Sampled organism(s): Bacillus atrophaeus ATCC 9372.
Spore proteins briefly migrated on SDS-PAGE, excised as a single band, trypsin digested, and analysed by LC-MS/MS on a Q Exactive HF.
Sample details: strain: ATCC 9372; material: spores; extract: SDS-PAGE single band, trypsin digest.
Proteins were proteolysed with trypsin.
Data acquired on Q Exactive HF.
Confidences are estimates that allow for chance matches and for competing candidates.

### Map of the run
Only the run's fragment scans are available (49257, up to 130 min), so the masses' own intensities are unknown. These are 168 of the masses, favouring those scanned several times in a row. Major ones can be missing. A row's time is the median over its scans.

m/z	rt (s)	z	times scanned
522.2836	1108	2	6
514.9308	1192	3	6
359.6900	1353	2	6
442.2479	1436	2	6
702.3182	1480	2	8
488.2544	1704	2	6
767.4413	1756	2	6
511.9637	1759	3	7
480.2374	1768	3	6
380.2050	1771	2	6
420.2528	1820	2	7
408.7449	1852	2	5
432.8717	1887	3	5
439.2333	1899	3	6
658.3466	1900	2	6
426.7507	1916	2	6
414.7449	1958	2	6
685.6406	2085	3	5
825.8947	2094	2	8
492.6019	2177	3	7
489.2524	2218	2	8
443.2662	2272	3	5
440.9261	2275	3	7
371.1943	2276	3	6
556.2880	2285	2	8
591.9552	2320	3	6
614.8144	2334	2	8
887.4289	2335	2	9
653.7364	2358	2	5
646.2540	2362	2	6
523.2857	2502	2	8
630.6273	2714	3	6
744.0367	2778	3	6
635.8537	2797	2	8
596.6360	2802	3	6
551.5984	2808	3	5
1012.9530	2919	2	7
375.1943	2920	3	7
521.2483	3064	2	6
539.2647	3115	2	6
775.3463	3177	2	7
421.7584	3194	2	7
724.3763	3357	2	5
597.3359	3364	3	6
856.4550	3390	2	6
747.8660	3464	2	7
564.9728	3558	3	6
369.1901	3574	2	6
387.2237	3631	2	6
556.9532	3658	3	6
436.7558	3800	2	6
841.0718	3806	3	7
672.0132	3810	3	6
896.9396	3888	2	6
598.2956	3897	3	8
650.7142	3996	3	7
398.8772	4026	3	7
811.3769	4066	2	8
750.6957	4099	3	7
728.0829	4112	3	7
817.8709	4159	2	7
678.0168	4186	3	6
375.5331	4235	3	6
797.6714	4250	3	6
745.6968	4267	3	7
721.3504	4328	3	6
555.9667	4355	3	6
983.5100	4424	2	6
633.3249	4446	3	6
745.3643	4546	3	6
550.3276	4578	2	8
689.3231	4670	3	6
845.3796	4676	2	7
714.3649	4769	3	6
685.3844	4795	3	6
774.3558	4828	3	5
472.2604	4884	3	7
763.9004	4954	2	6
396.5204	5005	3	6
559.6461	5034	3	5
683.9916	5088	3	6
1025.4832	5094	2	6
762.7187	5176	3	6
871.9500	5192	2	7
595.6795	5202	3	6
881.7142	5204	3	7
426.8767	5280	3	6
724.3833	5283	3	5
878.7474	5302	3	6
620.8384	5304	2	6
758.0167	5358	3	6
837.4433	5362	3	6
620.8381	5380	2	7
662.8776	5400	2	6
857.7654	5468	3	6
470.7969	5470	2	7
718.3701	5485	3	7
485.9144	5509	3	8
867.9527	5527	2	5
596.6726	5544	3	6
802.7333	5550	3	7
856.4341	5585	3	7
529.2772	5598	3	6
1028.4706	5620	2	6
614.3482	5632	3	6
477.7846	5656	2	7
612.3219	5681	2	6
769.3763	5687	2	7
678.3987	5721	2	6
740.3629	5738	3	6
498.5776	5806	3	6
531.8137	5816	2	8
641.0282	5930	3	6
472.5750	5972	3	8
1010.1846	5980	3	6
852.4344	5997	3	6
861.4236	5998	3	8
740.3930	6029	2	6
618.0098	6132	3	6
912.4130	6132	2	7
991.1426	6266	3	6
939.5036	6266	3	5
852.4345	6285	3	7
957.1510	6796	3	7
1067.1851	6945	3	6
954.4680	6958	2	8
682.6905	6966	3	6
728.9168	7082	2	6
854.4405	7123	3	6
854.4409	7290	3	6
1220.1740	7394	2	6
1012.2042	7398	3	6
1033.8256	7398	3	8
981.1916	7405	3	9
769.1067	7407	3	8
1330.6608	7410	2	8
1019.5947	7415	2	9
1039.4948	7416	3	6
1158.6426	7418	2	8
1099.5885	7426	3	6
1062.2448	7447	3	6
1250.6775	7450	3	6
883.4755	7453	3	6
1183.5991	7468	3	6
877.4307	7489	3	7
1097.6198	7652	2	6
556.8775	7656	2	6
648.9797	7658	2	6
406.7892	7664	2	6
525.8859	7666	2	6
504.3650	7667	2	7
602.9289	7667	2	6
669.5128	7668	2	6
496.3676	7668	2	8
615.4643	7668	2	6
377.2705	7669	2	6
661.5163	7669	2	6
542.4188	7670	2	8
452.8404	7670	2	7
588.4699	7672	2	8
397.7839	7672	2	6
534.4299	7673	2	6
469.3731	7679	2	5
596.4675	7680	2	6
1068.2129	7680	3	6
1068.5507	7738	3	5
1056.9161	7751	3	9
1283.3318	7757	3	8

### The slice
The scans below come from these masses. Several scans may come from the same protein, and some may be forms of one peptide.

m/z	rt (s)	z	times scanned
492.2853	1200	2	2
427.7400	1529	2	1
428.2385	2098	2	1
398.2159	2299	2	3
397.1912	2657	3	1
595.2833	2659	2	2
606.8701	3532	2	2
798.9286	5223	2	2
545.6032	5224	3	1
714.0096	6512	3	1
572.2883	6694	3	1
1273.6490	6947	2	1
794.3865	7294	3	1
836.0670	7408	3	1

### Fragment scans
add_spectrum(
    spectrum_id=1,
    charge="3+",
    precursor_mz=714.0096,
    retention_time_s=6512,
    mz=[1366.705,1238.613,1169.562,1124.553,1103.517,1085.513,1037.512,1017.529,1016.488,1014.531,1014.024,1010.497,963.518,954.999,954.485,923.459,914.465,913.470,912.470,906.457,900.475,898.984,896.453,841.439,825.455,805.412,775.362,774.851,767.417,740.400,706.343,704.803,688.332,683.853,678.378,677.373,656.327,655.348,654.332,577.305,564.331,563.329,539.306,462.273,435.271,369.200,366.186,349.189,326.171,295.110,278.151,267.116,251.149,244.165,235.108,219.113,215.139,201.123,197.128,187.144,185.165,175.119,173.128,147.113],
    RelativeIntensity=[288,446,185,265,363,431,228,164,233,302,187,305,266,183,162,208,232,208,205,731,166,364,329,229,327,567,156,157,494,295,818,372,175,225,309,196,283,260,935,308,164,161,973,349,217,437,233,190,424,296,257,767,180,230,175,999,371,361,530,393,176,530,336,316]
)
Fragment annotation: 147.11: y(1) +K, 278.15: y(2) +M, 349.19: y(3) +A, 462.27: y(4) +L, 577.31: y(5) +D, 706.34: y(6) +E, 805.41: y(7) +V, 906.46: y(8) +T, 1037.51: y(9) +M, 774.85: y(14)(2+), 923.46: y(17)(2+) +ALL, 295.11: b(2) +YM, 1016.49: b(9), 1103.52: b(10) +S, 688.33: y(6)-H2O, 914.47: y(17)-H2O(2+), 1085.51: b(10)-H2O, 267.12: a(2), 435.27: ALLH internal
Call: YMALLHDTASMTVEDLAMK, confident, 99%
Protein: Oligoendopeptidase F (BATR1942_14395, A0ABN3ZHZ2)
Probably co-isolated: LTEFGIIKDLNEIDGIGHR [z=3] - 175.12: y(1), 215.14: b(2), 369.20: y(3), 539.31: y(5), 654.33: y(6), 767.42: y(7), 896.45: y(8), 1010.50: y(9), 1238.61: y(11), 1366.71: y(12)

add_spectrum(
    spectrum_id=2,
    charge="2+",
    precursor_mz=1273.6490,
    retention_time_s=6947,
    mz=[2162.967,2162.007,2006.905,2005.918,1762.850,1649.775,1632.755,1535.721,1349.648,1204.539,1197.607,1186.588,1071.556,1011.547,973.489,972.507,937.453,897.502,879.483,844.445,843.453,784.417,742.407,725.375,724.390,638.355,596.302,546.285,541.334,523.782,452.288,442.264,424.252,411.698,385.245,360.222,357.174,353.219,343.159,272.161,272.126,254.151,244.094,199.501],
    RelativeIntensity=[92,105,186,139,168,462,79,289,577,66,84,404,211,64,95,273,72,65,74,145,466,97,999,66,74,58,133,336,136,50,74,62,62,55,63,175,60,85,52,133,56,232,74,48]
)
Fragment annotation: 360.22: y(3) +NVK, 546.29: y(5) +GE, 742.41: y(7) +PV, 843.45: y(8) +T, 972.51: y(9) +E, 1071.56: y(10) +V, 1186.59: y(11) +D, 1349.65: y(12) +Y, 1535.72: y(13) +W, 1649.78: y(14) +N, 1762.85: y(15) +L, 2005.92: y(17) +DQ, 2162.01: y(19) +GV, 272.16: b(3) +ASL, 385.25: b(4) +L, 442.26: b(5) +G, 541.33: b(6) +V, 784.42: b(8) +DQ, 897.50: b(9) +L, 1011.55: b(10) +N, 1197.61: b(11) +W, 724.39: y(7)-H2O, 725.38: y(7)-NH3, 1632.76: y(14)-NH3, 937.45: y(16)-NH3(2+), 254.15: b(3)-H2O, 424.25: b(5)-H2O, 638.36: b(7)-H2O, 879.48: b(9)-H2O, 244.09: DQ internal, 343.16: VDQ internal, 357.17: DQL internal, 596.30: PVGENV internal, 2006.91: y(17)+i
Call: ASLLGVDQLNWYDVETPVGENVK, confident, 99%
Protein: Oligoendopeptidase F (BATR1942_14395, A0ABN3ZHZ2)

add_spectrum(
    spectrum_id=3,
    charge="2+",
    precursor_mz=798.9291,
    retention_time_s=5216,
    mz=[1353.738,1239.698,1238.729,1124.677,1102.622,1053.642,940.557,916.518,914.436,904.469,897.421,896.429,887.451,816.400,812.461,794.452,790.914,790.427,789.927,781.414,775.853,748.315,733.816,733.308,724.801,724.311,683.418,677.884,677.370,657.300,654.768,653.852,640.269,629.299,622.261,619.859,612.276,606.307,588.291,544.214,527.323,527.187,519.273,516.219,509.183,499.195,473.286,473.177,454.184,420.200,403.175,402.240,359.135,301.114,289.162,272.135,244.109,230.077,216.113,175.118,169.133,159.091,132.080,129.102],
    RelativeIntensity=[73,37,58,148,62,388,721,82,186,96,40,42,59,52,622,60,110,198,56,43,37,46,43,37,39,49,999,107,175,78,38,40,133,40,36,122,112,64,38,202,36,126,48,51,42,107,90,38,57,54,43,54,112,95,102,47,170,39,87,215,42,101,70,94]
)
Fragment annotation: 175.12: y(1) +R, 289.16: y(2) +N, 402.24: y(3) +I, 473.29: y(4) +A, 683.42: y(6) +PL, 812.46: y(7) +E, 940.56: y(8) +K, 1053.64: y(9) +L, 527.32: y(9)(2+), 1124.68: y(10) +A, 1238.73: y(11) +N, 619.86: y(11)(2+), 1353.74: y(12) +D, 677.37: y(12)(2+), 244.11: b(2) +GW, 359.14: b(3) +D, 473.18: b(4) +N, 544.21: b(5) +A, 657.30: b(6) +L, 914.44: b(8) +KE, 272.14: y(2)-NH3, 794.45: y(7)-H2O, 527.19: b(5)-NH3, 640.27: b(6)-NH3, 896.43: b(8)-H2O, 216.11: a(2), 516.22: a(5), 629.30: a(6), 789.93: precursor-H2O(2+), 230.08: DN internal, 301.11: DNA internal, 159.09: immonium W
Call: GWDNALKEPLAINR, confident, 99%
Protein: Oligoendopeptidase F (BATR1942_14395, A0ABN3ZHZ2)

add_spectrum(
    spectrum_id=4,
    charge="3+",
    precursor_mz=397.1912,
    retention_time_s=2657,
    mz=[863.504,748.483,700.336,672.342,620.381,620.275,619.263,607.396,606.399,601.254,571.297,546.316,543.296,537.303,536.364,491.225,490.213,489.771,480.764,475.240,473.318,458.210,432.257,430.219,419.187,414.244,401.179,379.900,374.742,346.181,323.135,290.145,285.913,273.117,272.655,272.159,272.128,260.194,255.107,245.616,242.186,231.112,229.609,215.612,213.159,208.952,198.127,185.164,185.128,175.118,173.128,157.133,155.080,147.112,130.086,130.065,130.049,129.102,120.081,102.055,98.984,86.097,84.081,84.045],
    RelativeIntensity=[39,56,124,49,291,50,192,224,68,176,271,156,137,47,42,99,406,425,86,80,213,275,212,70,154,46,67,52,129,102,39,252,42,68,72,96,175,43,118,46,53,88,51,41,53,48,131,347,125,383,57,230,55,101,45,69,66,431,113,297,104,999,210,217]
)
Fragment annotation: 175.12: y(1) +R, 290.15: y(2) +D, 419.19: y(3) +E, 245.62: y(4)(2+) +A, 619.26: y(5) +E, 458.21: b(3) +DRW, 229.61: b(3)(2+), 571.30: b(4) +I, 700.34: b(5) +E, 273.12: y(2)-NH3, 401.18: y(3)-H2O, 601.25: y(5)-H2O, 255.11: b(2)-NH3, 430.22: a(3), 672.34: a(5), 84.05: immonium E-H2O, 86.10: immonium L/I, 102.06: immonium E
Call: DRWIEAEDR, confident, 99%
Protein: Oligoendopeptidase F (BATR1942_14395, A0ABN3ZHZ2)

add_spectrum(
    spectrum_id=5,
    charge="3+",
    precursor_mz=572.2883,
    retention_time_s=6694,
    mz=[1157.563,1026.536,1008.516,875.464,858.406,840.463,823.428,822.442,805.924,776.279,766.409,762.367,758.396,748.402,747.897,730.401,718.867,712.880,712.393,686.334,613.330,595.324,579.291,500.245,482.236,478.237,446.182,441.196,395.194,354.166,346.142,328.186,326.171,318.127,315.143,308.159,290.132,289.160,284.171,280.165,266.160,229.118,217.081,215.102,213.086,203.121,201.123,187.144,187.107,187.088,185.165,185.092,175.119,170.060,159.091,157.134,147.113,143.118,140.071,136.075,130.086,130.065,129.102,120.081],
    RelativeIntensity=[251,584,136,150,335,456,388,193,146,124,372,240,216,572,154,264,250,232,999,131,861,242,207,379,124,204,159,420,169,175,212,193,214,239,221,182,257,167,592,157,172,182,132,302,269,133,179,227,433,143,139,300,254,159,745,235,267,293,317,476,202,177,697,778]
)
Fragment annotation: 147.11: y(1) +K, 284.17: y(2) +H, 500.25: y(4) +TD, 613.33: y(5) +I, 712.39: y(6) +V, 840.46: y(7) +Q, 1026.54: y(8) +W, 1157.56: y(9) +M, 579.29: y(9)(2+), 686.33: y(11)(2+) +DV, 129.10: y(1)-H2O, 130.09: y(1)-NH3, 266.16: y(2)-H2O, 482.24: y(4)-H2O, 595.32: y(5)-H2O, 822.44: y(7)-H2O, 823.43: y(7)-NH3, 1008.52: y(8)-H2O, 213.09: b(2)-H2O, 326.17: b(3)-H2O, 441.20: b(4)-H2O, 187.11: DV-CO internal, 201.12: LD-CO internal, 215.10: DV internal, 217.08: TD internal, 229.12: LD internal, 290.13: MW-CO internal, 315.14: WQ internal, 318.13: MW internal, 328.19: LDV internal, 346.14: DVM internal, 446.18: MWQ internal, 159.09: immonium W
Call: ETLDVMWQVITDHK, confident, 99%
Protein: Oligoendopeptidase F (BATR1942_14395, A0ABN3ZHZ2)

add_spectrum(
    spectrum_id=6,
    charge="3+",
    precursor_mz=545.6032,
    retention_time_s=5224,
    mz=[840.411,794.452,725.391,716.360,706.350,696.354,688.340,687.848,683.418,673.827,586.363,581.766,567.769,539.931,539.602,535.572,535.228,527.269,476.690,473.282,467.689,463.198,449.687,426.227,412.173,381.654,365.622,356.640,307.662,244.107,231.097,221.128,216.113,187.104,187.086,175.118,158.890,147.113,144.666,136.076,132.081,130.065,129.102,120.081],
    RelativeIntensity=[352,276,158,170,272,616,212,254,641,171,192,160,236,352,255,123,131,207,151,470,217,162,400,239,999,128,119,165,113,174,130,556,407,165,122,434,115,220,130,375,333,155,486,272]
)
Against scan 3, this peptide measures about 37.94 Da heavier. Shared peaks include that scan's b(2), y(1), y(4) and y(6). Moved by the same mass, divided by the ion's charge: scan 3's y(12)(2+) to 696.35.
Fragment annotation: 175.12: y(1) +R, 473.28: y(4) +AIN, 586.36: y(5) +L, 683.42: y(6) +P, 696.35: y(12)(2+), 244.11: b(2) +GW, 412.17: b(7)(2+), 476.69: b(8)(2+) +E, 581.77: b(10)(2+) +PL, 673.83: b(12)(2+) +AI, 794.45: y(7)-H2O, 687.85: y(12)-NH3(2+), 467.69: b(8)-H2O(2+), 216.11: a(2), 539.60: precursor-H2O(3+), 539.93: precursor-NH3(3+)
Call: GWDNALKEPLAINR with a calcium ion in place of two protons (+37.947 Da); the site is not settled, probable, 90%
Protein: Oligoendopeptidase F (BATR1942_14395, A0ABN3ZHZ2)

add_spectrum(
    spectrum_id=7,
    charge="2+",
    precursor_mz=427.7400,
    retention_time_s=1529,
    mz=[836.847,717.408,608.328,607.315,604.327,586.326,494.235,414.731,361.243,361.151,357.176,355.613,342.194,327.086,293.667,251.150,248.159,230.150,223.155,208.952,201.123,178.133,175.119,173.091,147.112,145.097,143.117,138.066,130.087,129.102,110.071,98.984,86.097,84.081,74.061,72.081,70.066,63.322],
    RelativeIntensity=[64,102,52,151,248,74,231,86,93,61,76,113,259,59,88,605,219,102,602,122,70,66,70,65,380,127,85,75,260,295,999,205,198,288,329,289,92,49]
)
Fragment annotation: 147.11: y(1) +K, 248.16: y(2) +T, 361.24: y(3) +L, 604.33: y(6) +GAD, 717.41: y(7) +L, 251.15: b(2) +HL, 494.24: b(5) +GAD, 607.32: b(6) +L, 129.10: y(1)-H2O, 130.09: y(1)-NH3, 230.15: y(2)-H2O, 223.16: a(2), 357.18: LGAD internal, 74.06: immonium T, 84.08: immonium K-NH3, 86.10: immonium L/I, 110.07: immonium H
Call: HLGADLTK, confident, 99%
Protein: Oligoendopeptidase F (BATR1942_14395, A0ABN3ZHZ2)

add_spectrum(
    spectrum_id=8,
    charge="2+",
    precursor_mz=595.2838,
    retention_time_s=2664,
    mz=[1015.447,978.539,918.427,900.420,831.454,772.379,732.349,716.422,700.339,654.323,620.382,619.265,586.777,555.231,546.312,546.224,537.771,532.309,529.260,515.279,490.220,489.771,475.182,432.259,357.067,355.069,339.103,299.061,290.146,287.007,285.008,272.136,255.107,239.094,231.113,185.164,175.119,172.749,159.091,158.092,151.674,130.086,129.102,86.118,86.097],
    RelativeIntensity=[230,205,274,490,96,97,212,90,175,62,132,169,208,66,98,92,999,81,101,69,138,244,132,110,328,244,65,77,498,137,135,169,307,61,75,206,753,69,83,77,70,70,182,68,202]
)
Same neutral mass as scan 4, at another charge and at about the same time. The peaks in common include scan 4's b(5), y(1), y(2) and y(5).
Fragment annotation: 175.12: y(1) +R, 290.15: y(2) +D, 490.22: y(4) +AE, 619.27: y(5) +E, 732.35: y(6) +I, 918.43: y(7) +W, 537.77: y(8)(2+) +R, 272.14: b(2) +DR, 700.34: b(5) +WIE, 900.42: b(7) +AE, 1015.45: b(8) +D, 158.09: y(1)-NH3, 529.26: y(8)-NH3(2+), 255.11: b(2)-NH3, 586.78: precursor-NH3(2+), 86.10: immonium L/I, 159.09: immonium W
Call: DRWIEAEDR, confident, 99%
Protein: Oligoendopeptidase F (BATR1942_14395, A0ABN3ZHZ2)

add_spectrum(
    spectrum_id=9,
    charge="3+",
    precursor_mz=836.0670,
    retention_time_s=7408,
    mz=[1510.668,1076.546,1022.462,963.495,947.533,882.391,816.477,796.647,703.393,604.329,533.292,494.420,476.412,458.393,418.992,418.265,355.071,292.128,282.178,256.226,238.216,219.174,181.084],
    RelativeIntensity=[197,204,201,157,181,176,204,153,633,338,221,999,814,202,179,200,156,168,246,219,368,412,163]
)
Fragment annotation: 418.27: y(4), 533.29: y(5) +D, 604.33: y(6) +A, 703.39: y(7) +V, 816.48: y(8) +I, 947.53: y(9) +M, 1076.55: y(10) +E, 292.13: b(3) +GYA
Call: GYAM[+15.9949]NVAETASTFAEMIVADATVK, probable, 85% / anything else, unlikely, 15%
Protein: Oligoendopeptidase F (BATR1942_14395, A0ABN3ZHZ2)

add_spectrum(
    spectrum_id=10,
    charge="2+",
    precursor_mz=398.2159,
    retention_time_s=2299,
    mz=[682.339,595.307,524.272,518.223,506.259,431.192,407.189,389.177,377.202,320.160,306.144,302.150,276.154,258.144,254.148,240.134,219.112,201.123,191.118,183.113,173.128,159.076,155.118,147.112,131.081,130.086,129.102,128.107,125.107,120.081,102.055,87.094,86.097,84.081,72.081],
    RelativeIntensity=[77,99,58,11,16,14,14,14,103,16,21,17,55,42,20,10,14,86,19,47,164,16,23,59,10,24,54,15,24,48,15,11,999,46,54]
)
Fragment annotation: 147.11: y(1) +K, 276.15: y(2) +E, 377.20: y(3) +T, 524.27: y(4) +F, 595.31: y(5) +A, 682.34: y(6) +S, 201.12: b(2) +LS, 129.10: y(1)-H2O, 130.09: y(1)-NH3, 258.14: y(2)-H2O, 506.26: y(4)-H2O, 183.11: b(2)-H2O, 254.15: b(3)-H2O, 173.13: a(2), 131.08: SA-CO internal, 159.08: SA internal, 191.12: AF-CO internal, 219.11: AF internal, 302.15: AFT-H2O internal, 306.14: SAF internal, 320.16: AFT internal, 407.19: SAFT internal, 84.08: immonium K-NH3, 86.10: immonium L/I, 102.06: immonium E, 120.08: immonium F
Call: LSAFTEK, confident, 99%
Protein: Oligoendopeptidase F (BATR1942_14395, A0ABN3ZHZ2)

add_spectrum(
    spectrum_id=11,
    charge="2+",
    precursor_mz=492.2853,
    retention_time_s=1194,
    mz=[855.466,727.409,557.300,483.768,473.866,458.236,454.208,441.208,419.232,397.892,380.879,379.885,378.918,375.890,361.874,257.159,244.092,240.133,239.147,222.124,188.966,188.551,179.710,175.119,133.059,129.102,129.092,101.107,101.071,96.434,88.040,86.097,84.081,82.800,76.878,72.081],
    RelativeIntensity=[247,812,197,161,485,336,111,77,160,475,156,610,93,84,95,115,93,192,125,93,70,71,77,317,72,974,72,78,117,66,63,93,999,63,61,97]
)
Fragment annotation: 175.12: y(1) +R, 458.24: y(4) +PAD, 557.30: y(5) +V, 727.41: y(7) +GI, 855.47: y(8) +Q, 257.16: b(2) +KQ, 441.21: y(4)-NH3, 419.23: y(8)-H2O(2+), 239.15: b(2)-H2O, 240.13: b(2)-NH3, 101.11: a(1), 483.77: precursor-NH3(2+), 72.08: immonium V, 84.08: immonium K-NH3, 86.10: immonium L/I, 88.04: immonium D, 101.07: immonium Q
Call: KQGIVPADR, confident, 99%
Protein: Oligoendopeptidase F (BATR1942_14395, A0ABN3ZHZ2)

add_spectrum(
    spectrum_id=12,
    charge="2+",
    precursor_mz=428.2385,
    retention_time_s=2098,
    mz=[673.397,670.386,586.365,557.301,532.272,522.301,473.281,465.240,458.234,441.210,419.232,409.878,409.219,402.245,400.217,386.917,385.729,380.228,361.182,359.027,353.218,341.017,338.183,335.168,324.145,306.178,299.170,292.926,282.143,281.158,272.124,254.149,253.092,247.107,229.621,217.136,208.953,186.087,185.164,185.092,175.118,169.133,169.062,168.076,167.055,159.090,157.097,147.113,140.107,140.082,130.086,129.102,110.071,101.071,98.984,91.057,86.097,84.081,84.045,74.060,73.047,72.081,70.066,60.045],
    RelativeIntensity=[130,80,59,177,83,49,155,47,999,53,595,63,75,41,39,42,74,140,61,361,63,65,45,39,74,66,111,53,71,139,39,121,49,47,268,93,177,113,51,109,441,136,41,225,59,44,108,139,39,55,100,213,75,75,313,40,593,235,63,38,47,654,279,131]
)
Against scan 11, this peptide measures about 128.09 Da lighter. The peaks in common include that scan's y(1), y(4) and y(5).
Fragment annotation: 175.12: y(1) +R, 361.18: y(3) +AD, 458.23: y(4) +P, 229.62: y(4)(2+), 557.30: y(5) +V, 670.39: y(6) +I, 186.09: b(2) +QG, 299.17: b(3) +I, 441.21: y(4)-NH3, 168.08: b(2)-H2O, 169.06: b(2)-NH3, 281.16: b(3)-H2O, 282.14: b(3)-NH3, 380.23: b(4)-H2O, 101.07: a(1), 419.23: precursor-H2O(2+), 70.07: immonium P, 72.08: immonium V, 84.05: immonium Q-NH3, 86.10: immonium L/I
Call: QGIVPADR, confident, 99%
Protein: Oligoendopeptidase F (BATR1942_14395, A0ABN3ZHZ2)

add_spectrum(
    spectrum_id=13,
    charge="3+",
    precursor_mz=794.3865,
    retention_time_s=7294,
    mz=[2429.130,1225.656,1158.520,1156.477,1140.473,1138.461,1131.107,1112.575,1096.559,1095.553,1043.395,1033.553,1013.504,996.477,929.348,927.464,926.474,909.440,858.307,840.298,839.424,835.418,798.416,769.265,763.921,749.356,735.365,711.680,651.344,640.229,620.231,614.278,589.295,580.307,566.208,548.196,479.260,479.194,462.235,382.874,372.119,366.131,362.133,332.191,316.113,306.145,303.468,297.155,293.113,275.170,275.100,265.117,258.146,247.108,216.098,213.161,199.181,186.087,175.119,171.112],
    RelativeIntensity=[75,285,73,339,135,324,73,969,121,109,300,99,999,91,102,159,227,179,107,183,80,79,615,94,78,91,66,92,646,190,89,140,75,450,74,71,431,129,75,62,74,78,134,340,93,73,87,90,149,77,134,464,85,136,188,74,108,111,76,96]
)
Fragment annotation: 275.17: y(2) +QK, 332.19: y(3) +G, 479.26: y(4) +F, 580.31: y(5) +T, 651.34: y(6) +A, 798.42: y(7) +F, 926.47: y(8) +Q, 1013.50: y(9) +S, 1112.58: y(10) +V, 1225.66: y(11) +I, 293.11: b(2) +EY, 858.31: b(7), 929.35: b(8) +A, 1043.40: b(9) +N, 1156.48: b(10) +L, 258.15: y(2)-NH3, 462.24: y(4)-NH3, 909.44: y(8)-NH3, 996.48: y(9)-NH3, 1095.55: y(10)-NH3, 275.10: b(2)-H2O, 362.13: b(3)-H2O, 640.23: b(5)-H2O, 769.27: b(6)-H2O, 840.30: b(7)-H2O, 1138.46: b(10)-H2O, 265.12: a(2), 186.09: AN internal, 213.16: IV internal, 216.10: SQ internal, 306.15: TFG internal, 316.11: DEA internal, 366.13: SYD internal, 1096.56: y(10)-NH3+i
Call: EYSYDEAANLIVSQFATFGQK, probable, 90%
Protein: Oligoendopeptidase F (BATR1942_14395, A0ABN3ZHZ2)

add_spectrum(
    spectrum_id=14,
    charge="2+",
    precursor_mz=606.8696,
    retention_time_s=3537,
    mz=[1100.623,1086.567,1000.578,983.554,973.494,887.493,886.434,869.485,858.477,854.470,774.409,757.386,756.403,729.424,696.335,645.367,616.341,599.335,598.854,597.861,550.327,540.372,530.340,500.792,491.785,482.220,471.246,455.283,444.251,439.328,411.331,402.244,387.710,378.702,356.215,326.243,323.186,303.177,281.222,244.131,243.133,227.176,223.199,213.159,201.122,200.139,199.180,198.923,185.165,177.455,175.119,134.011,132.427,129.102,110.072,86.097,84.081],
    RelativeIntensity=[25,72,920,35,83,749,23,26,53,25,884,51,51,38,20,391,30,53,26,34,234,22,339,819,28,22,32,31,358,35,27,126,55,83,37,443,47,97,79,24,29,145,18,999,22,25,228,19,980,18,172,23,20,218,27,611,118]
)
Fragment annotation: 175.12: y(1) +R, 303.18: y(2) +Q, 402.24: y(3) +V, 530.34: y(4) +K, 645.37: y(5) +D, 323.19: y(5)(2+), 774.41: y(6) +E, 387.71: y(6)(2+), 887.49: y(7) +L, 444.25: y(7)(2+), 1000.58: y(8) +L, 500.79: y(8)(2+), 550.33: y(9)(2+) +V, 213.16: b(2) +LV, 326.24: b(3) +L, 439.33: b(4) +L, 756.40: y(6)-H2O, 757.39: y(6)-NH3, 378.70: y(6)-H2O(2+), 869.49: y(7)-H2O, 983.55: y(8)-NH3, 491.79: y(8)-H2O(2+), 185.17: a(2), 411.33: a(4), 597.86: precursor-H2O(2+), 199.18: LL-CO internal, 227.18: LL internal, 243.13: LE internal, 244.13: DK internal, 356.22: LLE internal, 455.28: VLLE internal, 471.25: LLED internal, 84.08: immonium K-NH3, 86.10: immonium L/I
Call: LVLLEDKVQR, confident, 99%
Protein: Oligoendopeptidase F (BATR1942_14395, A0ABN3ZHZ2)

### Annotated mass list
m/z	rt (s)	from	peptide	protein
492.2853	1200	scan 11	KQGIVPADR	Oligoendopeptidase F (A0ABN3ZHZ2)
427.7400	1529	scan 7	HLGADLTK	Oligoendopeptidase F (A0ABN3ZHZ2)
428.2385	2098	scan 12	QGIVPADR	Oligoendopeptidase F (A0ABN3ZHZ2)
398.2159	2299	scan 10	LSAFTEK	Oligoendopeptidase F (A0ABN3ZHZ2)
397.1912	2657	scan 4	DRWIEAEDR	Oligoendopeptidase F (A0ABN3ZHZ2)
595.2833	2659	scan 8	DRWIEAEDR	Oligoendopeptidase F (A0ABN3ZHZ2)
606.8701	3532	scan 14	LVLLEDKVQR	Oligoendopeptidase F (A0ABN3ZHZ2)
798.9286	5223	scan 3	GWDNALKEPLAINR	Oligoendopeptidase F (A0ABN3ZHZ2)
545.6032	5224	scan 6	GWDNALKEPLAINR and a calcium ion in place of two protons (+37.947 Da), position not fixed by the fragments	Oligoendopeptidase F (A0ABN3ZHZ2)
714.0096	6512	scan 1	YMALLHDTASMTVEDLAMK	Oligoendopeptidase F (A0ABN3ZHZ2)
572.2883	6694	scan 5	ETLDVMWQVITDHK	Oligoendopeptidase F (A0ABN3ZHZ2)
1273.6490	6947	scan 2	ASLLGVDQLNWYDVETPVGENVK	Oligoendopeptidase F (A0ABN3ZHZ2)
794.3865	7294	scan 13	EYSYDEAANLIVSQFATFGQK	Oligoendopeptidase F (A0ABN3ZHZ2)
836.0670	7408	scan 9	GYAM[+15.9949]NVAETASTFAEMIVADATVK	Oligoendopeptidase F (A0ABN3ZHZ2)

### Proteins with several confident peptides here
- Scans 1, 2, 3, 4, 5, 6, 7, 8, 9, 10, 11, 12, 13 and 14: 12 peptides of Oligoendopeptidase F (BATR1942_14395, A0ABN3ZHZ2). These scans cover residues 245-258, 262-275, 286-336, 340-348, 404-427, 436-445, 468-476 and 544-570 of its 594 residues.